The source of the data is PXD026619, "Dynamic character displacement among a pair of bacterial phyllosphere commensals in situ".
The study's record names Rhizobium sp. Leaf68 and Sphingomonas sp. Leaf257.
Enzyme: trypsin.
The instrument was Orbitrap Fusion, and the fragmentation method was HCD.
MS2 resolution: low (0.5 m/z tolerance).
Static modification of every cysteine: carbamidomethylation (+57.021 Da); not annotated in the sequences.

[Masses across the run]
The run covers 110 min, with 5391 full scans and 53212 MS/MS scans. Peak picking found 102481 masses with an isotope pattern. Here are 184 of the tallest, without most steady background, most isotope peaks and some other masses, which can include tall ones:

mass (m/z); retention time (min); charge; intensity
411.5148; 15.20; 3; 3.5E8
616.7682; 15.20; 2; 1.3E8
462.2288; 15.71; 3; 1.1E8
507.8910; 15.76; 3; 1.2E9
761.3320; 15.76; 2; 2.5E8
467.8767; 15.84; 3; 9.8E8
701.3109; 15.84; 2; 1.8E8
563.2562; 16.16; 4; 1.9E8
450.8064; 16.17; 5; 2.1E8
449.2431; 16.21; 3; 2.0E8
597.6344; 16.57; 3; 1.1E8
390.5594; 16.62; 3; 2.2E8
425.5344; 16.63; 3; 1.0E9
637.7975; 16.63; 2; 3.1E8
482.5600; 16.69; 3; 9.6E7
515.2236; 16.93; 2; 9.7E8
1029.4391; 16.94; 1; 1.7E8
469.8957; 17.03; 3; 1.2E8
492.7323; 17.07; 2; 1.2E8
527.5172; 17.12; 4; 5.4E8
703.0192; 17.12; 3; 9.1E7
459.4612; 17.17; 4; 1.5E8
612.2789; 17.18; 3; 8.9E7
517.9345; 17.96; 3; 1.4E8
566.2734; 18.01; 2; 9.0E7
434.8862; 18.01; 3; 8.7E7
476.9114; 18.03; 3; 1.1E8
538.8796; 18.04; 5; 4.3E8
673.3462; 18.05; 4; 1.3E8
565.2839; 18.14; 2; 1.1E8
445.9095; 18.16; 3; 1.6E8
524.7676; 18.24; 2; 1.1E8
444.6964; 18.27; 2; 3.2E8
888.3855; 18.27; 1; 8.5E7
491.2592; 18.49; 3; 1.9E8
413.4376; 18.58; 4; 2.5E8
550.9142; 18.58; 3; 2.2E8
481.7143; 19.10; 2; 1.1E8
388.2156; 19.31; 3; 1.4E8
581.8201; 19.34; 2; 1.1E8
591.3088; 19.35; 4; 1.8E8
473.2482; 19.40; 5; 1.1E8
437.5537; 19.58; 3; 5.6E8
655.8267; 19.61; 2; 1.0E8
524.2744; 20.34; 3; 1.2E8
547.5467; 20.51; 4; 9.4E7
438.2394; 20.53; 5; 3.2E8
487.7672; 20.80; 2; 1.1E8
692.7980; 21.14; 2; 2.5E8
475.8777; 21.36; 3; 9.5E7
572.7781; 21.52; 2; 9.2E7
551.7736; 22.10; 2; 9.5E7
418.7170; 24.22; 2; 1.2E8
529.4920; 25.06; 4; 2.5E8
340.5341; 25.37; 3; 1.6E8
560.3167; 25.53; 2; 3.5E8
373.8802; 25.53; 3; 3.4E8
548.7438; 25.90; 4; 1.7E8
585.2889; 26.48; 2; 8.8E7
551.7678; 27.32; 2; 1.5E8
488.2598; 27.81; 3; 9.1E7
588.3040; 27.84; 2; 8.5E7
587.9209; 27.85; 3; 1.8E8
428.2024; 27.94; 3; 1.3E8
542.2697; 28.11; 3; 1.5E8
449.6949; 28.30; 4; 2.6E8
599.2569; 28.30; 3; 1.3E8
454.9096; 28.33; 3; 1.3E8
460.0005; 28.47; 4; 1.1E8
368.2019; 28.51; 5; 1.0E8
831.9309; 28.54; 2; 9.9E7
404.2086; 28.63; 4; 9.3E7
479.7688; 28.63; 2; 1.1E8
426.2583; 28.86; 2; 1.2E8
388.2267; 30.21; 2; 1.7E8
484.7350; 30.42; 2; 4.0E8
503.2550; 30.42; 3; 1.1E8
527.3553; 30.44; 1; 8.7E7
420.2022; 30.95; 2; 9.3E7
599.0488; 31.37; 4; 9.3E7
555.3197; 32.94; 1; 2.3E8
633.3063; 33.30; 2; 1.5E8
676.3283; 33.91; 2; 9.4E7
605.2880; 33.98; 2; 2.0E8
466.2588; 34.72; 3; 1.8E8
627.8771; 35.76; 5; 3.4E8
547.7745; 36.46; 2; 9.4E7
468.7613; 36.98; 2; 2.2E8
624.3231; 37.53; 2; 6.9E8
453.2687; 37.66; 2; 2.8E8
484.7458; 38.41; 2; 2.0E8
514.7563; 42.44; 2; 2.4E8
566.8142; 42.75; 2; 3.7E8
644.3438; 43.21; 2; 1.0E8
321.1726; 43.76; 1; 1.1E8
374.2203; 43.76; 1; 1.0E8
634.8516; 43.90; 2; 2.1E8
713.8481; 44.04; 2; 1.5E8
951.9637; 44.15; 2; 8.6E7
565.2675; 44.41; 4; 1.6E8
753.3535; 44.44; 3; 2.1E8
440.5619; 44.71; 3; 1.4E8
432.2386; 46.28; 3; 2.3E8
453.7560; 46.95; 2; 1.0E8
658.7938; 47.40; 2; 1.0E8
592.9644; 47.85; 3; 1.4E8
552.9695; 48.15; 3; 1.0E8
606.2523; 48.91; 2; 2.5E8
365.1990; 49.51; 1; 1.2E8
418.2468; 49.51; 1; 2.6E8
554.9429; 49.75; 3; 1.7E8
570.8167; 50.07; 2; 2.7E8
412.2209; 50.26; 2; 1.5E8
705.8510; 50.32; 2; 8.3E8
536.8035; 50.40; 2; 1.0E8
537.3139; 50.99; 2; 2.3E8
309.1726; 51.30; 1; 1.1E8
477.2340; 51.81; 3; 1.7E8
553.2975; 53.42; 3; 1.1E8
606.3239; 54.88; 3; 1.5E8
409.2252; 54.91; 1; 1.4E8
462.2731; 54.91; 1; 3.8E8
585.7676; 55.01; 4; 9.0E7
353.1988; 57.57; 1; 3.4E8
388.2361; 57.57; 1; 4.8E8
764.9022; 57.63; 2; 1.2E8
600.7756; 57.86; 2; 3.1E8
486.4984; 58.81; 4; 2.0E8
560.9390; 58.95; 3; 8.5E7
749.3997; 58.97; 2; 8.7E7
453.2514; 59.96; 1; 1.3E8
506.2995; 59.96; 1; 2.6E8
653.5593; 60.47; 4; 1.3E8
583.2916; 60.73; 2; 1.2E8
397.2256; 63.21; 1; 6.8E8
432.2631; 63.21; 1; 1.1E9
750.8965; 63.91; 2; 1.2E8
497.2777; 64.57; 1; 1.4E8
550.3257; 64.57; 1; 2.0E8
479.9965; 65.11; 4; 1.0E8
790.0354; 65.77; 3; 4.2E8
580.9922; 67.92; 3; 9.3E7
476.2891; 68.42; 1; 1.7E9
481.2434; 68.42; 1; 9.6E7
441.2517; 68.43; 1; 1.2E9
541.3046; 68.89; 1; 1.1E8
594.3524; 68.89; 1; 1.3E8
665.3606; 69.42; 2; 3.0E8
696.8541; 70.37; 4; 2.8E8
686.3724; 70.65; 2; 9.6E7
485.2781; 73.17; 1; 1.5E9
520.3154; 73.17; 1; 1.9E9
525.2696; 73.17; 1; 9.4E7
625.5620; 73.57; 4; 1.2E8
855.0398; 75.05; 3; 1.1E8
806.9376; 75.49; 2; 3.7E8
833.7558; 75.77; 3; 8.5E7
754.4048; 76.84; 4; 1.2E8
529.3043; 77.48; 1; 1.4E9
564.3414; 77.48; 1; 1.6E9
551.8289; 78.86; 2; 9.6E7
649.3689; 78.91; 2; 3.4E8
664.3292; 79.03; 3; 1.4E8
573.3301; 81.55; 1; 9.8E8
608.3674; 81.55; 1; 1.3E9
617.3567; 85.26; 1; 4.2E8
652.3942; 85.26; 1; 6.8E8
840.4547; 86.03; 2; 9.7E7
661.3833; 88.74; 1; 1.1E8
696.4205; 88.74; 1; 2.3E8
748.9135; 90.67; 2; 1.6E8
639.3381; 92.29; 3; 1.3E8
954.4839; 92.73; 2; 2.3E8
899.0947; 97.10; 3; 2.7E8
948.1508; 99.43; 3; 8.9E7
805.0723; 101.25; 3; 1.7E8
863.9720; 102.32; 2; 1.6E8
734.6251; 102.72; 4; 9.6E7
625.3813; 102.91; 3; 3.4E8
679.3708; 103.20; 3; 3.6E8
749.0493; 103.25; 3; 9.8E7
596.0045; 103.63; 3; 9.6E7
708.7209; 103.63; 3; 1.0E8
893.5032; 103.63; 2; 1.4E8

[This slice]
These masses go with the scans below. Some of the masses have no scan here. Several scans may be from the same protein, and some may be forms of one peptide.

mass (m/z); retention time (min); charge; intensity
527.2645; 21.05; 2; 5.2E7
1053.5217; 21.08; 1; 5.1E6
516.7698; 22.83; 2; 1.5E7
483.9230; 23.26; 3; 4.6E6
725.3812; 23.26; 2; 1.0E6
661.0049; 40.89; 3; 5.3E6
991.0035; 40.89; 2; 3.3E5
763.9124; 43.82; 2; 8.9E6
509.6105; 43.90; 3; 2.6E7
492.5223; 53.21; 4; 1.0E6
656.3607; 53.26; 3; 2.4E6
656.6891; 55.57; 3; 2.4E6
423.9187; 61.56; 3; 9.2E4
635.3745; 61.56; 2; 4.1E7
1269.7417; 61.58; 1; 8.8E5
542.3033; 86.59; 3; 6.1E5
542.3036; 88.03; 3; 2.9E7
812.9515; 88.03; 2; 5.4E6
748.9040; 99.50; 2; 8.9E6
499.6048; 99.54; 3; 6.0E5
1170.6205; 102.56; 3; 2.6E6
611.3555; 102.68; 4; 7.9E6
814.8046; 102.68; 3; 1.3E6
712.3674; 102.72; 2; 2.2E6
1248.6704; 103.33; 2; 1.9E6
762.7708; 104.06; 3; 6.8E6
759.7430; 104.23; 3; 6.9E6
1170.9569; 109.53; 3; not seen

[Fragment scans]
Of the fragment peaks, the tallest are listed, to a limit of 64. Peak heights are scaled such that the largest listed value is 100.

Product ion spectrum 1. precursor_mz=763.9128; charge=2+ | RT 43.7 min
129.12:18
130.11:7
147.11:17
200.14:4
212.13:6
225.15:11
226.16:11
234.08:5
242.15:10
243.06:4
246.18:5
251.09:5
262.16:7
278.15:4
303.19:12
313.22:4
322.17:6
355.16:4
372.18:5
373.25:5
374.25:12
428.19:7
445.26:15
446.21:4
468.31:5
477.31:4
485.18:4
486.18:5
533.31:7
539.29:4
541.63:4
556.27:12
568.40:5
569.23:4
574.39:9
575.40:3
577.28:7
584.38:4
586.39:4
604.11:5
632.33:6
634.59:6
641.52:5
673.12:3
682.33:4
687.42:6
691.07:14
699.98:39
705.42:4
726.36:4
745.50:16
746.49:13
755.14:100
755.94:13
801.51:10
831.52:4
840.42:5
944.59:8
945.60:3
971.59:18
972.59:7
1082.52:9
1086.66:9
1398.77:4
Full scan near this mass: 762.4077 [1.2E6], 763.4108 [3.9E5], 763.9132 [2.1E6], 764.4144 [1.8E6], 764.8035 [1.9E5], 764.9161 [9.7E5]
Peak annotations:
y1 +K 147.11
y2 +V 246.18
y3 +G 303.19
y4 +A 374.25
y5 +A 445.26
y6 +E 574.39
y7 +L 687.42
y8 +N 801.51
y10 +GL 971.59
y11 +D 1086.66
y14 +PNT 1398.77
y14++ 699.98
b2 +KP 226.16
b5 +NTD 556.27
b7 +GL 726.36
b8 +N 840.42
b10 +LE 1082.52
y1-H2O 129.12
y5-NH3 428.19
b3-H2O 322.17
b5-NH3 539.29
b14++ or y14-H2O++ 691.07
parent-H2O++ 755.14
y5 iso1 446.21
y6 iso1 575.40
y10 iso1 972.59
Suggested sequence: KPNTDGLNLEAAGVK
How sure: firm, 99%
Other contenders: n/a
Source protein: Dihydrolipoyl dehydrogenase (NS319_07810, A0A147HZB8, Sphingomonas sanguinis)

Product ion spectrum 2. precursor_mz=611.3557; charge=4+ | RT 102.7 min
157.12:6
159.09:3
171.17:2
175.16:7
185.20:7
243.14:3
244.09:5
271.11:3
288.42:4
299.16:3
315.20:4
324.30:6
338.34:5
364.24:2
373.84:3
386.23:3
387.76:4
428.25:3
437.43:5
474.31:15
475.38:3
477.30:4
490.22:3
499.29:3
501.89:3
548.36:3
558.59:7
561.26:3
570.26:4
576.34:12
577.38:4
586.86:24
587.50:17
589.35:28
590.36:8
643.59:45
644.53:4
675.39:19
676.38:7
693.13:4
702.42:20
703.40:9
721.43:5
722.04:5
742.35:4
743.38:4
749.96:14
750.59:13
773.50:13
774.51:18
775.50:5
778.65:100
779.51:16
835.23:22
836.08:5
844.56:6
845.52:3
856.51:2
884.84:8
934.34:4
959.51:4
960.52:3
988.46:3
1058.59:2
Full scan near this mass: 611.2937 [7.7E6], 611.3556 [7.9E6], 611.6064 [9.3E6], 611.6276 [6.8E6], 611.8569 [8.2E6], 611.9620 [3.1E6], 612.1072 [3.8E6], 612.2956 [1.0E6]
Peak annotations:
y1 +R 175.16
y5 703.40
y10++ 586.86
y11++ +I 643.59
y12++ +V 693.13
y14++ +GG 749.96
y15++ +G 778.65
y16++ +I 835.23
y17++ +V 884.84
b5 576.34
b6 +V 675.39
b7 +V 774.51
b7++ 387.76
b11 1058.59
y3-H2O 499.29
y6-NH3 743.38
y7-NH3 856.51
a5 548.36
imm W 159.09
b5 iso1 577.38
b6 iso1 676.38
b7 iso1 775.50
Suggested sequence: VPEHLVVIGGGVIGLELGSVWRR
How sure: firm, 99%
Other contenders: n/a
Source protein: Dihydrolipoyl dehydrogenase (NS319_07810, A0A147HZB8, Sphingomonas sanguinis)

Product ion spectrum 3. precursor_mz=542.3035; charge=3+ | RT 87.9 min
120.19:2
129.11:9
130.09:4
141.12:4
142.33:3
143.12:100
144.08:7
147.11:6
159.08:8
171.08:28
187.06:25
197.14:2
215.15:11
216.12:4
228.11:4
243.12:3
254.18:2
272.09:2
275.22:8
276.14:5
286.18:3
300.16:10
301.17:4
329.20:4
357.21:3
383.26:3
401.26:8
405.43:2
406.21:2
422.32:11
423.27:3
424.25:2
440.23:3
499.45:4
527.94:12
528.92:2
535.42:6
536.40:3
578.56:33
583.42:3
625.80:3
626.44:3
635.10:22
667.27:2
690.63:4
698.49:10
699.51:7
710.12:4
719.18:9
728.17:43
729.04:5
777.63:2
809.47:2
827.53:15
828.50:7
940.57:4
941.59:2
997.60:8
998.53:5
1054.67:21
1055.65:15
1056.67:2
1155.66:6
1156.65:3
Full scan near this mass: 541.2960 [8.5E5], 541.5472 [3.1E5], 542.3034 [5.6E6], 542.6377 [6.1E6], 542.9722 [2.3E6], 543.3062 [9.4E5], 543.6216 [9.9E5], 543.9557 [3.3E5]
Peak annotations:
y1 +K 147.11
y2 +K 275.22
y3 +F 422.32
y4 +L 535.42
y5 +Y 698.49
y6 +E 827.53
y7 +I 940.57
y8 +G 997.60
y8++ 499.45
y9 +G 1054.67
y9++ 527.94
y10 +T 1155.66
y10++ 578.56
y11++ +L 635.10
y13++ +GE 728.17
y14++ +V 777.63
b2 +AV 171.08
b3 +G 228.11
b4 +E 357.21
y1-H2O 129.11
y13-H2O++ 719.18
a2 143.12
a4 329.20
imm F 120.19
y3 iso1 423.27
y4 iso1 536.40
y6 iso1 828.50
y7 iso1 941.59
y8 iso1 998.53
y9 iso1 1055.65
y10 iso1 1156.65
Suggested sequence: AVGELTGGIEYLFKK
How sure: firm, 99%
Other contenders: n/a
Source protein: Dihydrolipoyl dehydrogenase (NS319_07810, A0A147HZB8, Sphingomonas sanguinis)

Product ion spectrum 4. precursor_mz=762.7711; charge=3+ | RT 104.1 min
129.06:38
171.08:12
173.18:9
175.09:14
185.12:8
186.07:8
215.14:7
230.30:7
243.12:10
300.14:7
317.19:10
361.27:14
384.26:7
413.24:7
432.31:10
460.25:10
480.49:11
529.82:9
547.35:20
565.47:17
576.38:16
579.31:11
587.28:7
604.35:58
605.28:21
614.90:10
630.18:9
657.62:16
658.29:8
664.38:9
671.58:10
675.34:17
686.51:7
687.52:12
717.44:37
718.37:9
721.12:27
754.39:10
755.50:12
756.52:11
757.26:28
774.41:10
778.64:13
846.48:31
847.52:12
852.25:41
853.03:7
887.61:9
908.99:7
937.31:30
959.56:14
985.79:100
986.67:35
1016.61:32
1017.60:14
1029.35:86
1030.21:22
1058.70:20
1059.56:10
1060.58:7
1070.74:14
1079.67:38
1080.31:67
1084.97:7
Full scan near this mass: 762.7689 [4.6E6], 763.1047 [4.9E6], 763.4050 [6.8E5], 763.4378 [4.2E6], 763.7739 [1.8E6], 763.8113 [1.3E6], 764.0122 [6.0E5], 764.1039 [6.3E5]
Against scan 2, this peptide measures about 156.10 Da lighter. Shared peaks include that scan's b5, b6, b7, b11 and y1. Moved by the same mass, divided by the ion's charge: scan 2's y5 to 547.35 (y4 here), y11++ to 565.47 (y10++ here), y12++ to 614.90 (y11++ here).
Peak annotations:
y1 +R 175.09
y2 +W 361.27
y3 +V 460.25
y4 +S 547.35
y5 +G 604.35
y6 +L 717.44
y7 +E 846.48
y8 +L 959.56
y8++ 480.49
y9 +G 1016.61
y10++ +I 565.47
y11++ +V 614.90
b5 576.38
b6 +V 675.34
b7 +V 774.41
b8 +I 887.61
b11 +GGG 1058.70
b11++ 529.82
b12++ +V 579.31
b14++ +IG 664.38
b15++ +L 721.12
y5-NH3 587.28
y5 iso1 605.28
y6 iso1 718.37
y7 iso1 847.52
y9 iso1 1017.60
b11 iso1 1059.56
Suggested sequence: VPEHLVVIGGGVIGLELGSVWR
How sure: firm, 99%
Other contenders: n/a
Source protein: Dihydrolipoyl dehydrogenase (NS319_07810, A0A147HZB8, Sphingomonas sanguinis)

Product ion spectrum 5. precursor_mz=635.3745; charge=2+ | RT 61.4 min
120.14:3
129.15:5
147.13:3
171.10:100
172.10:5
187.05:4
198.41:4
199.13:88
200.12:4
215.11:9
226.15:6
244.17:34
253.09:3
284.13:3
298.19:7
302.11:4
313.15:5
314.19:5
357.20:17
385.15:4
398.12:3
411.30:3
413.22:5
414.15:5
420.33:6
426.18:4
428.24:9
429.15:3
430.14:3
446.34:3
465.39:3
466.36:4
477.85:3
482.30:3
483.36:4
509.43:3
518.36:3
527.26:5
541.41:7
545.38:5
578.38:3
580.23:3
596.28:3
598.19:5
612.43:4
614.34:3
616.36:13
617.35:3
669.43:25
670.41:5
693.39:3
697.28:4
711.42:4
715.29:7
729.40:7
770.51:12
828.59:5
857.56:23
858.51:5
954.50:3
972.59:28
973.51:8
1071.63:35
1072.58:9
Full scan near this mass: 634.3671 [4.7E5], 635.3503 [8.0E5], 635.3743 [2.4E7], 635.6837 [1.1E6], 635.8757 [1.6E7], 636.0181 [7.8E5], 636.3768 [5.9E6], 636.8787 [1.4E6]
Peak annotations:
y1 +K 147.13
y2 +P 244.17
y3 +L 357.20
y4 +A 428.24
y5 +L 541.41
y6 +A 612.43
y7 +G 669.43
y8 +T 770.51
y9 +S 857.56
y10 +D 972.59
y11 +V 1071.63
b2 +VV 199.13
b3 +V 298.19
b4 +D 413.22
b8 729.40
y1-H2O 129.15
y2-H2O 226.15
y4-NH3 411.30
y10-H2O 954.50
b5-H2O 482.30
b8-H2O 711.42
a2 171.10
y4 iso1 429.15
y7 iso1 670.41
y9 iso1 858.51
y10 iso1 973.51
y11 iso1 1072.58
Suggested sequence: VVVDSTGALALPK
How sure: firm, 99%
Other contenders: n/a
Source protein: Dihydrolipoyl dehydrogenase (NS319_07810, A0A147HZB8, Sphingomonas sanguinis)

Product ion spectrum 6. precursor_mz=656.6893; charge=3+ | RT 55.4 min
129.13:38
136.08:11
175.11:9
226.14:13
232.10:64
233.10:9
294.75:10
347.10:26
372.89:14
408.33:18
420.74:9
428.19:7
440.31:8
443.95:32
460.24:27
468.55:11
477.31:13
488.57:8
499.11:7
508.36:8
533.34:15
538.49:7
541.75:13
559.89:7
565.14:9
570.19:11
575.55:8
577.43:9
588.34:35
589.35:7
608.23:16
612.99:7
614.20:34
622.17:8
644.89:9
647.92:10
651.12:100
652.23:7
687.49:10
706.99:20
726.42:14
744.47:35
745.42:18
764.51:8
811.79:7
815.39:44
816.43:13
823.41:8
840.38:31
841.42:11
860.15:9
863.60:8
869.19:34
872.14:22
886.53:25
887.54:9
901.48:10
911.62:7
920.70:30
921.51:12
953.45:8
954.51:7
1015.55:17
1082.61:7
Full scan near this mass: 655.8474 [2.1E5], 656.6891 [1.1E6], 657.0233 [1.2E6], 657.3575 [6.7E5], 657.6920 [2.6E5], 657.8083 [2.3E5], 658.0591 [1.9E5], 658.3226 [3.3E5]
Against scan 1, the neutral mass is about 441.24 Da heavier. Shared peaks include that scan's b2, b7, b8 and b10. Moved by the same mass: scan 1's y1 to 588.34 (y5 here), y2 to 687.49 (y6 here), y3 to 744.47 (y7 here), y4 to 815.39 (y8 here), y5 to 886.53 (y9 here).
Peak annotations:
y1 +R 175.11
y2 +G 232.10
y3 +N(+0.98) 347.10
y4 +L 460.24
y5 +K 588.34
y5++ 294.75
y6 +V 687.49
y7 +G 744.47
y7++ 372.89
y8 +A 815.39
y8++ 408.33
y9 +A 886.53
y9++ 443.95
y10 +E 1015.55
y10++ 508.36
y11++ +L 565.14
y12++ +N 622.17
y14++ +GL 706.99
y15++ +D 764.51
y17++ +NT 872.14
y18++ +P 920.70
y18+++ 614.20
b2 +KP 226.14
b7 726.42
b8 +N 840.38
b8++ 420.74
b9 +L 953.45
b9++ 477.31
b10 +E 1082.61
b10++ 541.75
b11++ +A 577.43
b16++ 811.79
b17++ +N(+0.98) 869.19
y18-H2O++ 911.62
b8-NH3 823.41
b17-H2O++ 860.15
y5 iso1 589.35
y7 iso1 745.42
y8 iso1 816.43
b8 iso1 841.42
y9 iso1 887.54
Suggested sequence: KPNTDGLNLEAAGVKLN(+0.98)GR
How sure: firm, 99%
Other contenders: n/a
Source protein: Dihydrolipoyl dehydrogenase (NS319_07810, A0A147HZB8, Sphingomonas sanguinis)

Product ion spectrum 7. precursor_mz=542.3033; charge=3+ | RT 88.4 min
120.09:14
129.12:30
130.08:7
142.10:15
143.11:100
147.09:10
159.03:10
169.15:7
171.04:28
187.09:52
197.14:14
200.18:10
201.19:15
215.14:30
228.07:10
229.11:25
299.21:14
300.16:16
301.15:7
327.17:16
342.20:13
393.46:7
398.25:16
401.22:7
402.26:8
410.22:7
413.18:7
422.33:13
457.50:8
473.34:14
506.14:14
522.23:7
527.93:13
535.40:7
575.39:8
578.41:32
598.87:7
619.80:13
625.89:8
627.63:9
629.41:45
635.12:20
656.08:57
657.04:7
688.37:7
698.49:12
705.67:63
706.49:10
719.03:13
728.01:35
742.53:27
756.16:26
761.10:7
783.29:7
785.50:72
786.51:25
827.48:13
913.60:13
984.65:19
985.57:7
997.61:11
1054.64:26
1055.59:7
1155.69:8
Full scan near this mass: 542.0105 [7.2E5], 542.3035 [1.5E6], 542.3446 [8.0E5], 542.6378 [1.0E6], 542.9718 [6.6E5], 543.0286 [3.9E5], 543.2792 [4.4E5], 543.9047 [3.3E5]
Same precursor as scan 3 and at about the same time. Recurring here: that scan's y6, y8, y9, y9++, y10, y10++, y11++ and y13++.
Peak annotations:
y1 +K 147.09
y3 +FK 422.33
y4 +L 535.40
y5 +Y 698.49
y6 +E 827.48
y8 +GI 997.61
y9 +G 1054.64
y9++ 527.93
y10 +T 1155.69
y10++ 578.41
y11++ +L 635.12
y13++ +GE 728.01
b2 +AV 171.04
b3 +G 228.07
y1-H2O 129.12
y11-H2O++ 625.89
y13-H2O++ 719.03
a2 143.11
a3 200.18
imm F 120.09
y9 iso1 1055.59
Suggested sequence: AVGELTGGIEYLFKK
How sure: firm, 99%
Other contenders: n/a
Source protein: Dihydrolipoyl dehydrogenase (NS319_07810, A0A147HZB8, Sphingomonas sanguinis)

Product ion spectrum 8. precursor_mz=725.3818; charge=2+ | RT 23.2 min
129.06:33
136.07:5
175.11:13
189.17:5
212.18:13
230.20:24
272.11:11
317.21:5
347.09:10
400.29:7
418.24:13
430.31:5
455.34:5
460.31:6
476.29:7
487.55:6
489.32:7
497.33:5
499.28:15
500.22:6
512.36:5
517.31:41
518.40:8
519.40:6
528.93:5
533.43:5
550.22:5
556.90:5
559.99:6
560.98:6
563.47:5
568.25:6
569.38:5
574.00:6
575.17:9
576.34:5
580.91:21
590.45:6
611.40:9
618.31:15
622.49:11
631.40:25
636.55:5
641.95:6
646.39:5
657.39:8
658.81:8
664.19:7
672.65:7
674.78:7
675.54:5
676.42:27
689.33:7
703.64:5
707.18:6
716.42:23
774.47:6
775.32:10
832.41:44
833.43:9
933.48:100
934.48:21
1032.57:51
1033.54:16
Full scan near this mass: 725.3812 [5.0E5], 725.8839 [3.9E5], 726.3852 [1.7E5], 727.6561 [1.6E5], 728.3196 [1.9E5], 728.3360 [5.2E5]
Peak annotations:
y1 +R 175.11
y3 +GD 347.09
y4 +E 476.29
y5 +V 575.17
y6 +T 676.42
y7 +V 775.32
y8 +G 832.41
y9 +T 933.48
y10 +V 1032.57
y12++ +TK 631.40
b2 +TS 189.17
b4 +TK 418.24
b5 +V 517.31
b6 +T 618.31
b8 +GV 774.47
y12-H2O++ 622.49
b4-H2O 400.29
b5-H2O 499.28
b7-H2O 657.39
a5 489.32
a6 590.45
b3-H2O or y2-H2O 272.11
y11++ or b12++ 580.91
parent-H2O++ 716.42
b5 iso1 518.40
y8 iso1 833.43
y9 iso1 934.48
y10 iso1 1033.54
Suggested sequence: TSTKVTGVTVEGDR
How sure: firm, 99%
Other contenders: n/a
Source protein: Dihydrolipoyl dehydrogenase (NS319_07810, A0A147HZB8, Sphingomonas sanguinis)

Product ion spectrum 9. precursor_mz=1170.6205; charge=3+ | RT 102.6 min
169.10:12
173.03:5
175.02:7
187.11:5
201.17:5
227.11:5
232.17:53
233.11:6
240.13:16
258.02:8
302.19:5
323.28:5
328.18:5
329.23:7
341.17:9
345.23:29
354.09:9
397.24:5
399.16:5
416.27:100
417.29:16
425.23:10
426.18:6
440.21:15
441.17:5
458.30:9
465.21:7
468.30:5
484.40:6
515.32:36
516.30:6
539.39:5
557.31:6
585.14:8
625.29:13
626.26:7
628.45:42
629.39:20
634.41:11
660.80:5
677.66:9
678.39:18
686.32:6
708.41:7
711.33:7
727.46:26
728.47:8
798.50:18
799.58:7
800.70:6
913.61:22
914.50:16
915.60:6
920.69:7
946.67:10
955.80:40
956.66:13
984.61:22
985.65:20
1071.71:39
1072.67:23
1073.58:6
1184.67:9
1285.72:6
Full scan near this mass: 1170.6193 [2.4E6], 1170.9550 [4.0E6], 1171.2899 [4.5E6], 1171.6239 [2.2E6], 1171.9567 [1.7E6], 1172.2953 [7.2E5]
Peak annotations:
y1 +R 175.02
y2 +G 232.17
y3 +I 345.23
y4 +A 416.27
y5 +V 515.32
y6 +L 628.45
y7 +V 727.46
y8 +A 798.50
y9 +D 913.61
y10 +A 984.61
y11 +S 1071.71
y12 +L 1184.67
y21++ 955.80
b2 +VT 201.17
b5 +GVT 458.30
b6 +V 557.31
b7 +E 686.32
b19++ 920.69
y3-NH3 328.18
y4-NH3 399.16
y21-H2O++ 946.67
b3-H2O 240.13
b5-H2O 440.21
b6-H2O 539.39
a4 329.23
y4 iso1 417.29
b5-H2O iso1 441.17
y5 iso1 516.30
y6 iso1 629.39
y7 iso1 728.47
y8 iso1 799.58
y9 iso1 914.50
y11 iso1 1072.67
Suggested sequence: VTGVTVEGDRATVSVEPAAGGAAETLSADAVLVAIGR
How sure: firm, 99%
Other contenders: n/a
Source protein: Dihydrolipoyl dehydrogenase (NS319_07810, A0A147HZB8, Sphingomonas sanguinis)

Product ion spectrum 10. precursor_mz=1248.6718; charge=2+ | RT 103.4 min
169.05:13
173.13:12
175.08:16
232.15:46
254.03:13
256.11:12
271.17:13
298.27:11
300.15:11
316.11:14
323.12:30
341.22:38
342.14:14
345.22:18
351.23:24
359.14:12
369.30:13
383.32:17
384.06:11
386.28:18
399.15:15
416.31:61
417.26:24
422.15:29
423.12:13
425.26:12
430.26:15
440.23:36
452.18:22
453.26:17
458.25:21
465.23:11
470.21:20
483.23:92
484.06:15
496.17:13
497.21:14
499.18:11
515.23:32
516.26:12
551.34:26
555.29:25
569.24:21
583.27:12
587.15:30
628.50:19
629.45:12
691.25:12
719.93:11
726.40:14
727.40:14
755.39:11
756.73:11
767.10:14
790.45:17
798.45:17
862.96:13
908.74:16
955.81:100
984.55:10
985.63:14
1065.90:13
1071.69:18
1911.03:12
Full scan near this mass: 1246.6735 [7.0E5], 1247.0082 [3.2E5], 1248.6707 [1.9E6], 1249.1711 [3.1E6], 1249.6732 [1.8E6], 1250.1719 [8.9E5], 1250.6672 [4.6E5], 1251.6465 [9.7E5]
Relative to scan 9, this peptide measures about 1013.51 Da lighter. The peaks in common include that scan's y2, y3, y4, y5, y6, y10, y11 and y21++.
Peak annotations:
y1 +R 175.08
y2 +G 232.15
y3 +I 345.22
y4 +A 416.31
y5 +V 515.23
y6 +L 628.50
y10 984.55
y11 +S 1071.69
y21++ 955.81
b2 +AT 173.13
b4 +VS 359.14
b5 +V 458.25
b6 +E 587.15
b8 +PA 755.39
y4-NH3 399.15
y5-H2O 497.21
b3-H2O 254.03
b4-H2O 341.22
b5-H2O 440.23
b6-H2O 569.24
a5 430.26
y8 or a9 798.45
y4 iso1 417.26
y5 iso1 516.26
Suggested sequence: ATVSVEPAAGGAAETLSADAVLVAIGR
How sure: firm, 99%
Other contenders: n/a
Source protein: Dihydrolipoyl dehydrogenase (NS319_07810, A0A147HZB8, Sphingomonas sanguinis)

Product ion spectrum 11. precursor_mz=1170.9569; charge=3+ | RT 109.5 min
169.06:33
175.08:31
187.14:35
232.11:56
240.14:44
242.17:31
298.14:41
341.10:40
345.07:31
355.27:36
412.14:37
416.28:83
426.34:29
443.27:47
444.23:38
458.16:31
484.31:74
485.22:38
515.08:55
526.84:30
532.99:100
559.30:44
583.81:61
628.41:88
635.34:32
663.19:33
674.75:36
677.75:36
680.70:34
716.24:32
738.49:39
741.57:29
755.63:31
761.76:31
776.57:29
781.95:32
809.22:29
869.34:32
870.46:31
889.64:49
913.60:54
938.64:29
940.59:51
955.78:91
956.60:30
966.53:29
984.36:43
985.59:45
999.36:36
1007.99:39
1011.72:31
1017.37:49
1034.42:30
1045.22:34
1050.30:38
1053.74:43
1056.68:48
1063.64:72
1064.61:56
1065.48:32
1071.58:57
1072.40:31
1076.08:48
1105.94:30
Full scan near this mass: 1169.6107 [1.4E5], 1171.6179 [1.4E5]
Peak annotations:
y1 +R 175.08
y2 +G 232.11
y3 +I 345.07
y4 +A 416.28
y6 +LV 628.41
y9 +DAV 913.60
y11 +SA 1071.58
y21++ 955.78
b5 458.16
y10-H2O 966.53
y11 iso1 1072.40
Suggested sequence: VTGVTVEGDRATVSVEPAAGGAAETLSADAVLVAIGR isolated at M+1
How sure: good, 90%
Other contenders: n/a
Source protein: Dihydrolipoyl dehydrogenase (NS319_07810, A0A147HZB8, Sphingomonas sanguinis)

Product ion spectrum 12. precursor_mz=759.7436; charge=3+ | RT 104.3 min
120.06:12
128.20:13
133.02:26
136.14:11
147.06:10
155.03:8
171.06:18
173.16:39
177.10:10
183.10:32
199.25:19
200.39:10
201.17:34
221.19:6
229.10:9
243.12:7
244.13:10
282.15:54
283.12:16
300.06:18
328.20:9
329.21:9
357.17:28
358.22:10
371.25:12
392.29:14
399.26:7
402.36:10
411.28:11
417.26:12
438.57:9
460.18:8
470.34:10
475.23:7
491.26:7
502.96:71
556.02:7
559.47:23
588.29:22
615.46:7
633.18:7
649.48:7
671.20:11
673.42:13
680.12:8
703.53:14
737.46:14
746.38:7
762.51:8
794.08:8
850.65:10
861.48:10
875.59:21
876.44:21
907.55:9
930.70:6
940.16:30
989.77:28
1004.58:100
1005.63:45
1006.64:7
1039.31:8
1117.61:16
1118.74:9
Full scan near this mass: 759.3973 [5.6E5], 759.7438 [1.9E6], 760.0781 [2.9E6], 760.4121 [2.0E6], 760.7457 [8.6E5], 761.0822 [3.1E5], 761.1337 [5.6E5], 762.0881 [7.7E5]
Peak annotations:
y1 +K 147.06
y3 +VR 402.36
y5 +GE 588.29
y6 +D 703.53
y7 +F 850.65
y8 +G 907.55
y9 +P 1004.58
y9++ 502.96
y10 +L 1117.61
y10++ 559.47
y11+++ +I 411.28
y12++ +Q 680.12
y13++ +D 737.46
y14++ +L 794.08
y15++ +Y 875.59
y16++ +E 940.16
y17++ +V 989.77
y18++ +V 1039.31
b2 +VT 201.17
b3 +V 300.06
b4 +V 399.26
b2-H2O 183.10
b3-H2O 282.15
b6-H2O 673.42
a2 173.16
a4 371.25
imm F 120.06
imm Y 136.14
y9 iso1 1005.63
y10 iso1 1118.74
Suggested sequence: VTVVEYLDQILPGFDGEVRK
How sure: firm, 99%
Other contenders: n/a
Source protein: Dihydrolipoyl dehydrogenase (NS319_07810, A0A147HZB8, Sphingomonas sanguinis)

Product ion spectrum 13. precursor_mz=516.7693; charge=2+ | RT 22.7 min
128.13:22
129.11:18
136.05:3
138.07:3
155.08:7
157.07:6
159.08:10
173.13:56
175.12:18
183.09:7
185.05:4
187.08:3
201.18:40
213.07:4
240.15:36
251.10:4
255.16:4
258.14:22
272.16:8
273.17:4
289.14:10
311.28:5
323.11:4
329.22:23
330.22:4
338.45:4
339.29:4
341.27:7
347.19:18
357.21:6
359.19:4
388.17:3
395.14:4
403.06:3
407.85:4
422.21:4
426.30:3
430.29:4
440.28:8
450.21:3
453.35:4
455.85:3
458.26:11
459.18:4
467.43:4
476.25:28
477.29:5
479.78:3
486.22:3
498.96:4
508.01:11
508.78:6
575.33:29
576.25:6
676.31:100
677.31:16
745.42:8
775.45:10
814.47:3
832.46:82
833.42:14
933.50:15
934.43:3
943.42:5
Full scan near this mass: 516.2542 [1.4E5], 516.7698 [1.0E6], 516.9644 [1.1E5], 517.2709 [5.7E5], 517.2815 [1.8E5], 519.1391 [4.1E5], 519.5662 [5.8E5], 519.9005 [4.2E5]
Compared with scan 8, the neutral mass is about 417.22 Da lighter. Recurring here: that scan's y1, y3, y4, y5, y6, y7, y8 and y9. Moved by the same mass: scan 8's b6 to 201.18 (b2 here), b8 to 357.21 (b4 here).
Peak annotations:
y1 +R 175.12
y3 +GD 347.19
y4 +E 476.25
y5 +V 575.33
y6 +T 676.31
y7 +V 775.45
y8 +G 832.46
y9 +T 933.50
b2 +VT 201.18
b3 +G 258.14
b4 +V 357.21
b5 +T 458.26
y1-H2O 157.07
y2-H2O 272.16
y8-H2O 814.47
b2-H2O 183.09
b3-H2O 240.15
b4-H2O 339.29
b5-H2O 440.28
a2 173.13
a5 430.29
a4 or y3-H2O 329.22
parent-H2O++ 508.01
y4 iso1 477.29
y5 iso1 576.25
y6 iso1 677.31
y8 iso1 833.42
y9 iso1 934.43
Suggested sequence: VTGVTVEGDR
How sure: firm, 99%
Other contenders: n/a
Source protein: Dihydrolipoyl dehydrogenase (NS319_07810, A0A147HZB8, Sphingomonas sanguinis)

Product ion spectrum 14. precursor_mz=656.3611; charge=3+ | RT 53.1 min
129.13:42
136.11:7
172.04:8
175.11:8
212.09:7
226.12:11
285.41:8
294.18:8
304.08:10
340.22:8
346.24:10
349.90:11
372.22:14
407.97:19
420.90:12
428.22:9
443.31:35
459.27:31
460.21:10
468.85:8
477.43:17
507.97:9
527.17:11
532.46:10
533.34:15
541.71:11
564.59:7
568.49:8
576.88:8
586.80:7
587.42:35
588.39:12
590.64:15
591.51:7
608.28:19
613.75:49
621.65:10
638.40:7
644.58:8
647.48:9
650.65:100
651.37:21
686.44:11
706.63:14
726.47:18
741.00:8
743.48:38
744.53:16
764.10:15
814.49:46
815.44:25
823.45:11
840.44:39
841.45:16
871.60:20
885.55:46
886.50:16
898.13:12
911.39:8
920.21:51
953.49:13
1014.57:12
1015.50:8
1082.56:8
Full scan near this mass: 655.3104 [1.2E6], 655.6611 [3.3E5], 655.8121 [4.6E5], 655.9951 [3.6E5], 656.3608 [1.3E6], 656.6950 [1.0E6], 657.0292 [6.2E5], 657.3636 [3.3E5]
Compared with scan 6, the neutral mass is about 0.98 Da lighter. Recurring here: scan 6's b10, y1, y8++, y10++, y14++, y15++, y18++ and y18+++.
Peak annotations:
y1 +R 175.11
y3 +NG 346.24
y4 +L 459.27
y5 +K 587.42
y5++ 294.18
y6 +V 686.44
y7 +G 743.48
y7++ 372.22
y8 +A 814.49
y8++ 407.97
y9 +A 885.55
y9++ 443.31
y10 +E 1014.57
y10++ 507.97
y11++ +L 564.59
y12++ +N 621.65
y14++ +GL 706.63
y15++ +D 764.10
y17++ +NT 871.60
y18++ +P 920.21
y18+++ 613.75
b2 +KP 226.12
b3 +N 340.22
b8 840.44
b8++ 420.90
b9 +L 953.49
b9++ 477.43
b10 +E 1082.56
b8-NH3 823.45
b11-H2O++ 568.49
b10++ or b16+++ 541.71
b7 or y7-NH3 726.47
parent-H2O+++ 650.65
y4 iso1 460.21
y5 iso1 588.39
y7 iso1 744.53
y8 iso1 815.44
b8 iso1 841.45
y9 iso1 886.50
y10 iso1 1015.50
Suggested sequence: KPNTDGLNLEAAGVKLNGR
How sure: firm, 99%
Other contenders: n/a
Source protein: Dihydrolipoyl dehydrogenase (NS319_07810, A0A147HZB8, Sphingomonas sanguinis)

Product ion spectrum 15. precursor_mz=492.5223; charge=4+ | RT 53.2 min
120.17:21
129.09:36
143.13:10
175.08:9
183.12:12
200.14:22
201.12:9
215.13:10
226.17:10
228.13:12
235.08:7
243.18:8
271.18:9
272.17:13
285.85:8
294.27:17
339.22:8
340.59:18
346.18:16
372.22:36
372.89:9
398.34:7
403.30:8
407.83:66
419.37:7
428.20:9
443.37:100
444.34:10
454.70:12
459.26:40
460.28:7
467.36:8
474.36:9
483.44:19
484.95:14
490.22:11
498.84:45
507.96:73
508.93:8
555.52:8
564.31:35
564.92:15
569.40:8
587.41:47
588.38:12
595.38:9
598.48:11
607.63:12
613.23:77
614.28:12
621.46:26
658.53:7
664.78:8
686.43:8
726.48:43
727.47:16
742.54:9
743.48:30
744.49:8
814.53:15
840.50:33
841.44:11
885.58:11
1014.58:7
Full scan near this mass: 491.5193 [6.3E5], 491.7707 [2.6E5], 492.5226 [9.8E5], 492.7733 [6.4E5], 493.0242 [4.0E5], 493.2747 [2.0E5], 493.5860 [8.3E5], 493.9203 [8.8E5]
Same neutral mass as scan 14, in a different charge state and at about the same time. The peaks in common include scan 14's y8, y8++, y9, y9++, y10, y10++, y11++ and y12++.
Peak annotations:
y1 +R 175.08
y3 +NG 346.18
y4 +L 459.26
y5 +K 587.41
y5++ 294.27
y6 +V 686.43
y7 +G 743.48
y7++ 372.22
y8 +A 814.53
y8++ 407.83
y9 +A 885.58
y9++ 443.37
y10 +E 1014.58
y10++ 507.96
y10+++ 339.22
y11++ +L 564.31
y12++ +N 621.46
b2 +KP 226.17
b7 726.48
b8 +N 840.50
y2-NH3 215.13
y5-H2O 569.40
y10-H2O++ 498.84
y11-H2O++ 555.52
b6-H2O 595.38
b6 or b12++ 613.23
y4 iso1 460.28
y5 iso1 588.38
b7 iso1 727.47
y7 iso1 744.49
b8 iso1 841.44
Suggested sequence: KPNTDGLNLEAAGVKLNGR
How sure: firm, 99%
Other contenders: n/a
Source protein: Dihydrolipoyl dehydrogenase (NS319_07810, A0A147HZB8, Sphingomonas sanguinis)

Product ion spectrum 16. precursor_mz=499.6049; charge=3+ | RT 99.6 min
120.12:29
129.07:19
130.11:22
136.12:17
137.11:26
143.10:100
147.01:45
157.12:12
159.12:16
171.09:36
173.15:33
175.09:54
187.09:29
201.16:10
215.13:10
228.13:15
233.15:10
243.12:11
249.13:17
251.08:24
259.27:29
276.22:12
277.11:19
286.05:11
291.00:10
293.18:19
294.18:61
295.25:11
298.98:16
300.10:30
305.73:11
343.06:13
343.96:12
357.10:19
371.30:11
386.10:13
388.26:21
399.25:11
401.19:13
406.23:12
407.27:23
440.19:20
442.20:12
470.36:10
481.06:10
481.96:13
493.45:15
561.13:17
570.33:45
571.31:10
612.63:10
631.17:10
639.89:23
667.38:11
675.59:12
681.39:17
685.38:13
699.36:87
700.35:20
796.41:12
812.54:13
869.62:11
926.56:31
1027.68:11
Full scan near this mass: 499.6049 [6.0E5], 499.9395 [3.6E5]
Compared with scan 7, this peptide measures about 128.10 Da lighter. Shared peaks include scan 7's b2, b3 and y1. Shifted by that mass: that scan's y3 to 294.18 (y2 here), y4 to 407.27 (y3 here), y5 to 570.33 (y4 here), y6 to 699.36 (y5 here), y9 to 926.56 (y8 here).
Peak annotations:
y1 +K 147.01
y2 +F 294.18
y3 +L 407.27
y4 +Y 570.33
y5 +E 699.36
y6 +I 812.54
y8 +GG 926.56
y9 +T 1027.68
b2 +AV 171.09
b3 +G 228.13
b4 +E 357.10
b5 +L 470.36
b8 +TGG 685.38
y1-H2O 129.07
y1-NH3 130.11
y2-NH3 277.11
y5-H2O 681.39
b7-H2O++ 305.73
a2 143.10
imm F 120.12
imm Y 136.12
y5 iso1 700.35
Suggested sequence: AVGELTGGIEYLFK
How sure: firm, 99%
Other contenders: n/a
Source protein: Dihydrolipoyl dehydrogenase (NS319_07810, A0A147HZB8, Sphingomonas sanguinis)

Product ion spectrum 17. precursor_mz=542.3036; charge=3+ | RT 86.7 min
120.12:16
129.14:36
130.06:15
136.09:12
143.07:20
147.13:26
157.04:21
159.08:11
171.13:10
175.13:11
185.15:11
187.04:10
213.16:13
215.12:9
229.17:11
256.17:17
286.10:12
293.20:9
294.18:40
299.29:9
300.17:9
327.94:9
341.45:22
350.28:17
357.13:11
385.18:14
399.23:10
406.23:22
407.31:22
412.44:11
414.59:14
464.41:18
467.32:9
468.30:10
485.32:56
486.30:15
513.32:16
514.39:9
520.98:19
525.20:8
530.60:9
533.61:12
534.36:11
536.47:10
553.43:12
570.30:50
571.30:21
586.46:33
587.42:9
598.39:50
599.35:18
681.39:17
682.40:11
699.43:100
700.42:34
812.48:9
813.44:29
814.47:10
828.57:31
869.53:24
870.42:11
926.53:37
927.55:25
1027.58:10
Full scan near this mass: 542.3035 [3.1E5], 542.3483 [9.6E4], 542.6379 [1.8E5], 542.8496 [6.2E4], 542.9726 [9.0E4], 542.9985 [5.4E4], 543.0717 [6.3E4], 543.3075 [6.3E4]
Compared with scan 16, this peptide measures about 128.10 Da heavier. The peaks in common include scan 16's y1, y2, y3, y4, y6 and y9. Moved by the same mass: that scan's b2 to 299.29 (b3 here), b4 to 485.32 (b5 here), b5 to 598.39 (b6 here), b8 to 813.44 (b9 here).
Peak annotations:
y1 +K 147.13
y2 +F 294.18
y3 +L 407.31
y4 +Y 570.30
y6 +IE 812.48
y7 +G 869.53
y9 +TG 1027.58
b3 +KAV 299.29
b5 +GE 485.32
b6 +L 598.39
b9 +TGG 813.44
y1-H2O 129.14
b5-H2O 467.32
b5-NH3 468.30
b7++ or y5++ 350.28
y5-H2O or b7-H2O 681.39
y5 or b7 699.43
y8 or b10 926.53
parent-H2O+++ 536.47
imm F 120.12
imm Y 136.09
b5 iso1 486.30
y4 iso1 571.30
b6 iso1 599.35
b9 iso1 814.47
y7 iso1 870.42
Suggested sequence: KAVGELTGGIEYLFK
How sure: firm, 99%
Other contenders: n/a
Source protein: Dihydrolipoyl dehydrogenase (NS319_07810, A0A147HZB8, Sphingomonas sanguinis)

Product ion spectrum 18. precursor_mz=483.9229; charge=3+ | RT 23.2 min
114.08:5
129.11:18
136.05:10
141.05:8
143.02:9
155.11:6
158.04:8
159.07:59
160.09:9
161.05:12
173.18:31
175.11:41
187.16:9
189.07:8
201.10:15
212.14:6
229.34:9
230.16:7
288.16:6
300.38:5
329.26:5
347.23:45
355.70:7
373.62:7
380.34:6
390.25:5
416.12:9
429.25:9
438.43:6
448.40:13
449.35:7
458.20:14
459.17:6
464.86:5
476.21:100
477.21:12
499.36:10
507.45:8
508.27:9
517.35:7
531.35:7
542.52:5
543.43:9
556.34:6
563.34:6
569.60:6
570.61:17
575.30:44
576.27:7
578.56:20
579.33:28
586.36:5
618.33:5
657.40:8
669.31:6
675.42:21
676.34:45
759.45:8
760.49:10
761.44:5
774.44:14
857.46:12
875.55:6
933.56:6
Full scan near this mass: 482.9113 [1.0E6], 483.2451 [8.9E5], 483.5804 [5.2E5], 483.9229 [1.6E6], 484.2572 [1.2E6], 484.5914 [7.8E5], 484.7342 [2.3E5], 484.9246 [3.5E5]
Same neutral mass as scan 8, in a different charge state and at about the same time. The peaks in common include scan 8's b6, b8, y1, y3, y4, y5, y6 and y9.
Peak annotations:
y1 +R 175.11
y3 +GD 347.23
y4 +E 476.21
y5 +V 575.30
y5++ 288.16
y6 +T 676.34
y9 +TGV 933.56
b2 +TS 189.07
b5 +TKV 517.35
b6 +T 618.33
b7 +G 675.42
b8 +V 774.44
b9 +T 875.55
b9++ 438.43
b5-H2O 499.36
b7-H2O 657.40
b9-H2O 857.46
b9-H2O++ 429.25
b11-H2O++ 543.43
a2 161.05
a4 390.25
y4-H2O or y9-H2O++ 458.20
y4 iso1 477.21
y5 iso1 576.27
Suggested sequence: TSTKVTGVTVEGDR
How sure: firm, 99%
Other contenders: n/a
Source protein: Dihydrolipoyl dehydrogenase (NS319_07810, A0A147HZB8, Sphingomonas sanguinis)

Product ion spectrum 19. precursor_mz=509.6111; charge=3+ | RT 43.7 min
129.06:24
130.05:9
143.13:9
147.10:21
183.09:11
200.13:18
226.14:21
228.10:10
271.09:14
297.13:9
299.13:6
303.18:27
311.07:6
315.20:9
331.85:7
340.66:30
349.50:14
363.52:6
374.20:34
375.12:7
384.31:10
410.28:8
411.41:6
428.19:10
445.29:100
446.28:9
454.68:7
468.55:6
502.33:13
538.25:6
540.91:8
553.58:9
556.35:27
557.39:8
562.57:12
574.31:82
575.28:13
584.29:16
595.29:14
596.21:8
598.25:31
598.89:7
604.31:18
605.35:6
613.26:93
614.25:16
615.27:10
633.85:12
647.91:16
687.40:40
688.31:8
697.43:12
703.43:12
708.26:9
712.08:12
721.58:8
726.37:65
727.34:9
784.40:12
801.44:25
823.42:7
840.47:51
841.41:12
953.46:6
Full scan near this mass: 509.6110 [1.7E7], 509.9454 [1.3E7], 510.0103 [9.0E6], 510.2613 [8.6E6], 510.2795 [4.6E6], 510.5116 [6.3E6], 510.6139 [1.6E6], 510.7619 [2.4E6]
Same neutral mass as scan 1, at another charge and at about the same time. The peaks in common include that scan's b8, y1, y3, y4, y5, y6, y7 and y8.
Peak annotations:
y1 +K 147.10
y3 +GV 303.18
y4 +A 374.20
y5 +A 445.29
y6 +E 574.31
y7 +L 687.40
y8 +N 801.44
b2 +KP 226.14
b6 613.26
b7 +L 726.37
b8 +N 840.47
b9 +L 953.46
y1-H2O 129.06
y5-NH3 428.19
y8-NH3 784.40
b5-H2O 538.25
b6-H2O 595.29
b8-NH3 823.42
b5 or y6-H2O 556.35
y4 iso1 375.12
y5 iso1 446.28
y6 iso1 575.28
b6 iso1 614.25
y7 iso1 688.31
b7 iso1 727.34
b8 iso1 841.41
Suggested sequence: KPNTDGLNLEAAGVK
How sure: firm, 99%
Other contenders: n/a
Source protein: Dihydrolipoyl dehydrogenase (NS319_07810, A0A147HZB8, Sphingomonas sanguinis)

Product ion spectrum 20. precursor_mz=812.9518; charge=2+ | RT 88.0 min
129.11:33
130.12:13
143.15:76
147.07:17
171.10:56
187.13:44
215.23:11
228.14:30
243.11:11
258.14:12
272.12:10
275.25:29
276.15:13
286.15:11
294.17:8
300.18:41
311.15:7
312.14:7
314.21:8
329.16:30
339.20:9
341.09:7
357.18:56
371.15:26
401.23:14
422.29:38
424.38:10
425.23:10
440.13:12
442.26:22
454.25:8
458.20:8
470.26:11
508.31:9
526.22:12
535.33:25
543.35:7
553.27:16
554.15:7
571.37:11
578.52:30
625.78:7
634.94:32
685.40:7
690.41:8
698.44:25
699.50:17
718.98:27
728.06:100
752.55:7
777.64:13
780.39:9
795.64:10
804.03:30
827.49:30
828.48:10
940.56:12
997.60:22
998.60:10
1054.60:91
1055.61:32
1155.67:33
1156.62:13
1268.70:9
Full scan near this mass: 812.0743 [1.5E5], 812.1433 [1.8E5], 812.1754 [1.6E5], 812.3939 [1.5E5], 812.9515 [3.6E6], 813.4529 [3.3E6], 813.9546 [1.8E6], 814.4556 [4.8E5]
The same neutral mass as scan 3, in a different charge state and at about the same time. The peaks in common include scan 3's y7, y8, y9, y10, y10++, y11++, y13++ and y14++.
Peak annotations:
y1 +K 147.07
y2 +K 275.25
y3 +F 422.29
y4 +L 535.33
y5 +Y 698.44
y6 +E 827.49
y7 +I 940.56
y8 +G 997.60
y9 +G 1054.60
y10 +T 1155.67
y10++ 578.52
y11 +L 1268.70
y11++ 634.94
y13++ +GE 728.06
y14++ +V 777.64
b2 +AV 171.10
b3 +G 228.14
b4 +E 357.18
b5 +L 470.26
b6 +T 571.37
b8 +GG 685.40
y1-H2O 129.11
y2-NH3 258.14
y11-H2O++ 625.78
y12-H2O++ 690.41
b4-H2O 339.20
b6-H2O 553.27
b9-H2O 780.39
a2 143.15
a4 329.16
a5 442.26
a6 543.35
parent-H2O++ 804.03
b6-H2O iso1 554.15
y6 iso1 828.48
y8 iso1 998.60
y9 iso1 1055.61
y10 iso1 1156.62
Suggested sequence: AVGELTGGIEYLFKK
How sure: firm, 99%
Other contenders: n/a
Source protein: Dihydrolipoyl dehydrogenase (NS319_07810, A0A147HZB8, Sphingomonas sanguinis)

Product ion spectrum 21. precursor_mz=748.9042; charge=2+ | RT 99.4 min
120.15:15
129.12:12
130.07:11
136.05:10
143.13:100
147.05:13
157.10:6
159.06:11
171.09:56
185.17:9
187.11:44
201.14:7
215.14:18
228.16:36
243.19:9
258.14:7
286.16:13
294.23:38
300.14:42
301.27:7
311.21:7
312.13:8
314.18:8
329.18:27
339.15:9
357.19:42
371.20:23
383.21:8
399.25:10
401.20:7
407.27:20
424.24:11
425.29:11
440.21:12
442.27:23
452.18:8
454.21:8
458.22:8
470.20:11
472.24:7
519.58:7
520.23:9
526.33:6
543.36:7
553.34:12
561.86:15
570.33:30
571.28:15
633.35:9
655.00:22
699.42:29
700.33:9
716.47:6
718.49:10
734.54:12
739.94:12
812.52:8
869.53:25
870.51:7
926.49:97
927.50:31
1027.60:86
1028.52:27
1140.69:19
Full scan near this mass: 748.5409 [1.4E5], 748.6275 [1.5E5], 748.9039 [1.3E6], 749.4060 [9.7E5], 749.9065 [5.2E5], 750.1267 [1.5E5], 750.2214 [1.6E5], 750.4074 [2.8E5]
Same neutral mass as scan 16, in a different charge state and at about the same time. The peaks in common include that scan's y1, y2, y3, y4, y5, y6, y8 and y9.
Peak annotations:
y1 +K 147.05
y2 +F 294.23
y3 +L 407.27
y4 +Y 570.33
y5 +E 699.42
y6 +I 812.52
y7 +G 869.53
y8 +G 926.49
y9 +T 1027.60
y10 +L 1140.69
b2 +AV 171.09
b3 +G 228.16
b4 +E 357.19
b5 +L 470.20
b6 +T 571.28
y1-H2O 129.12
y12-H2O++ 655.00
b4-H2O 339.15
b5-H2O 452.18
a2 143.13
a4 329.18
a5 442.27
a6 543.36
b6-H2O or y4-NH3 553.34
parent-H2O++ 739.94
imm F 120.15
imm Y 136.05
y5 iso1 700.33
y7 iso1 870.51
y9 iso1 1028.52
Suggested sequence: AVGELTGGIEYLFK
How sure: firm, 99%
Other contenders: n/a
Source protein: Dihydrolipoyl dehydrogenase (NS319_07810, A0A147HZB8, Sphingomonas sanguinis)

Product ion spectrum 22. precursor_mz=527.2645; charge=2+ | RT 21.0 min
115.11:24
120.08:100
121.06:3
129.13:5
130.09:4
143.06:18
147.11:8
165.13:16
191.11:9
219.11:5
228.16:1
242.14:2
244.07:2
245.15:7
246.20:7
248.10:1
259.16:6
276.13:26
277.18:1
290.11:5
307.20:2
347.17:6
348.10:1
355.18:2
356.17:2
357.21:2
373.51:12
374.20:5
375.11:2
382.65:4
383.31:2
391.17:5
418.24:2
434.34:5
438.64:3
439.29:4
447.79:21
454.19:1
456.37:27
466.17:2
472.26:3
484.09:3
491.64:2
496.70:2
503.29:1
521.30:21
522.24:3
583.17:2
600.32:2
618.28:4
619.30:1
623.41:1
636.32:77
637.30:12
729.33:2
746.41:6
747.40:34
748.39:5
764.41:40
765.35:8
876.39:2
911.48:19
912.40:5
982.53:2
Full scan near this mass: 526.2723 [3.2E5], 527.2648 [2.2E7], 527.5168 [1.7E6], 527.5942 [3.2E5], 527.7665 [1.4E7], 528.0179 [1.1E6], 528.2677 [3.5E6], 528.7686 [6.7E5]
Peak annotations:
y1 +K 147.11
y2 +V 246.20
y3 +T 347.17
y4 +S 434.34
y5 +S 521.30
y6 +D 636.32
y7 +Q 764.41
y7++ 382.65
y8 +F 911.48
y8++ 456.37
b2 +AA 143.06
b3 +F 290.11
b4 +Q 418.24
y1-H2O 129.13
y6-H2O 618.28
y7-H2O 746.41
y7-NH3 747.40
a2 115.11
imm F 120.08
y5 iso1 522.24
y6 iso1 637.30
y7-NH3 iso1 748.39
y7 iso1 765.35
y8 iso1 912.40
Suggested sequence: AAFQDSSTVK
How sure: firm, 99%
Other contenders: n/a
Source protein: Dihydrolipoyl dehydrogenase (NS319_07810, A0A147HZB8, Sphingomonas sanguinis)

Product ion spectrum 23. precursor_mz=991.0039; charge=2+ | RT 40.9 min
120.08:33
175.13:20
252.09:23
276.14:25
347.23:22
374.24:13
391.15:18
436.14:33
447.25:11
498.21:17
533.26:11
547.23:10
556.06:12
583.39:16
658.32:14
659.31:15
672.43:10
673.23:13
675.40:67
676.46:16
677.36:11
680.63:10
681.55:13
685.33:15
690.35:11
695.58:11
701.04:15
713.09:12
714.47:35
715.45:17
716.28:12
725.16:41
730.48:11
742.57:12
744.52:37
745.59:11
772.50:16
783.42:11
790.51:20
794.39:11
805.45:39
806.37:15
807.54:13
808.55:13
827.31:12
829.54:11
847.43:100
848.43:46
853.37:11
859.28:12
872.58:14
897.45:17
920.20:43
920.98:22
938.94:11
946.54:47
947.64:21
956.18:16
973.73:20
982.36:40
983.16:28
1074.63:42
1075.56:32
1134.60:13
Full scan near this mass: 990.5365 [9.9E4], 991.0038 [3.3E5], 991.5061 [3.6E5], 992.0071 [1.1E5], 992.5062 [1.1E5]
Peak annotations:
y1 +R 175.13
y3 +TA 347.23
y5 +TV 547.23
y6 +Q 675.40
y7 +D 790.51
y8 +G 847.43
y9 +V 946.54
y10 +K 1074.63
y13++ +STV 681.55
y14++ +S 725.16
y17++ +FQD 920.20
b5 533.26
b11 1134.60
b7-NH3 690.35
parent-H2O++ 982.36
imm F 120.08
y6 iso1 676.46
y8 iso1 848.43
y9 iso1 947.64
y10 iso1 1075.56
Suggested sequence: AAFQDSSTVKVGDQTVTAR
How sure: firm, 99%
Other contenders: n/a
Source protein: Dihydrolipoyl dehydrogenase (NS319_07810, A0A147HZB8, Sphingomonas sanguinis)

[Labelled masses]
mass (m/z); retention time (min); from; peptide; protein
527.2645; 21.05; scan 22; AAFQDSSTVK; Dihydrolipoyl dehydrogenase (A0A147HZB8)
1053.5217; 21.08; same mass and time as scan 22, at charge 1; AAFQDSSTVK; Dihydrolipoyl dehydrogenase (A0A147HZB8)
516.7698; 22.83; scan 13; VTGVTVEGDR; Dihydrolipoyl dehydrogenase (A0A147HZB8)
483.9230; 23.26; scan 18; TSTKVTGVTVEGDR; Dihydrolipoyl dehydrogenase (A0A147HZB8)
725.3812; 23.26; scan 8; TSTKVTGVTVEGDR; Dihydrolipoyl dehydrogenase (A0A147HZB8)
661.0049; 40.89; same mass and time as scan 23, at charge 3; AAFQDSSTVKVGDQTVTAR; Dihydrolipoyl dehydrogenase (A0A147HZB8)
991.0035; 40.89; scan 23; AAFQDSSTVKVGDQTVTAR; Dihydrolipoyl dehydrogenase (A0A147HZB8)
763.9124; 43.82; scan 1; KPNTDGLNLEAAGVK; Dihydrolipoyl dehydrogenase (A0A147HZB8)
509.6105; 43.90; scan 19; KPNTDGLNLEAAGVK; Dihydrolipoyl dehydrogenase (A0A147HZB8)
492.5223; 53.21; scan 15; KPNTDGLNLEAAGVKLNGR; Dihydrolipoyl dehydrogenase (A0A147HZB8)
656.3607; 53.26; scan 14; KPNTDGLNLEAAGVKLNGR; Dihydrolipoyl dehydrogenase (A0A147HZB8)
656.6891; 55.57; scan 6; KPNTDGLNLEAAGVKLN(+0.98)GR; Dihydrolipoyl dehydrogenase (A0A147HZB8)
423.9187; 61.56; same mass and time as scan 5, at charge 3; VVVDSTGALALPK; Dihydrolipoyl dehydrogenase (A0A147HZB8)
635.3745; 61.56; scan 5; VVVDSTGALALPK; Dihydrolipoyl dehydrogenase (A0A147HZB8)
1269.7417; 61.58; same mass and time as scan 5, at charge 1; VVVDSTGALALPK; Dihydrolipoyl dehydrogenase (A0A147HZB8)
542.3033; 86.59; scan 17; KAVGELTGGIEYLFK; Dihydrolipoyl dehydrogenase (A0A147HZB8)
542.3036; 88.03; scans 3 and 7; AVGELTGGIEYLFKK; Dihydrolipoyl dehydrogenase (A0A147HZB8)
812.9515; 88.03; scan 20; AVGELTGGIEYLFKK; Dihydrolipoyl dehydrogenase (A0A147HZB8)
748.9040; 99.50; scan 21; AVGELTGGIEYLFK; Dihydrolipoyl dehydrogenase (A0A147HZB8)
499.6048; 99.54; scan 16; AVGELTGGIEYLFK; Dihydrolipoyl dehydrogenase (A0A147HZB8)
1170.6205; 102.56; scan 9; VTGVTVEGDRATVSVEPAAGGAAETLSADAVLVAIGR; Dihydrolipoyl dehydrogenase (A0A147HZB8)
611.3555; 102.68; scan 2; VPEHLVVIGGGVIGLELGSVWRR; Dihydrolipoyl dehydrogenase (A0A147HZB8)
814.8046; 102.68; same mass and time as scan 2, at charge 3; VPEHLVVIGGGVIGLELGSVWRR; Dihydrolipoyl dehydrogenase (A0A147HZB8)
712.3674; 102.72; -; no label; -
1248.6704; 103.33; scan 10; ATVSVEPAAGGAAETLSADAVLVAIGR; Dihydrolipoyl dehydrogenase (A0A147HZB8)
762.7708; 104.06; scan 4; VPEHLVVIGGGVIGLELGSVWR; Dihydrolipoyl dehydrogenase (A0A147HZB8)
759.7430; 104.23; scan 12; VTVVEYLDQILPGFDGEVRK; Dihydrolipoyl dehydrogenase (A0A147HZB8)
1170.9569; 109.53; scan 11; VTGVTVEGDRATVSVEPAAGGAAETLSADAVLVAIGR isolated at M+1; Dihydrolipoyl dehydrogenase (A0A147HZB8)

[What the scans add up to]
- Scans 1, 2, 3, 4, 5, 6, 7, 8, 9, 10, 11, 12, 13, 14, 15, 16, 17, 18, 19, 20, 21, 22 and 23: 15 peptides of Dihydrolipoyl dehydrogenase (NS319_07810, A0A147HZB8, Sphingomonas sanguinis). These scans cover residues 93-108, 118-136, 158-193, 198-217 and 232-291 of its 464 residues.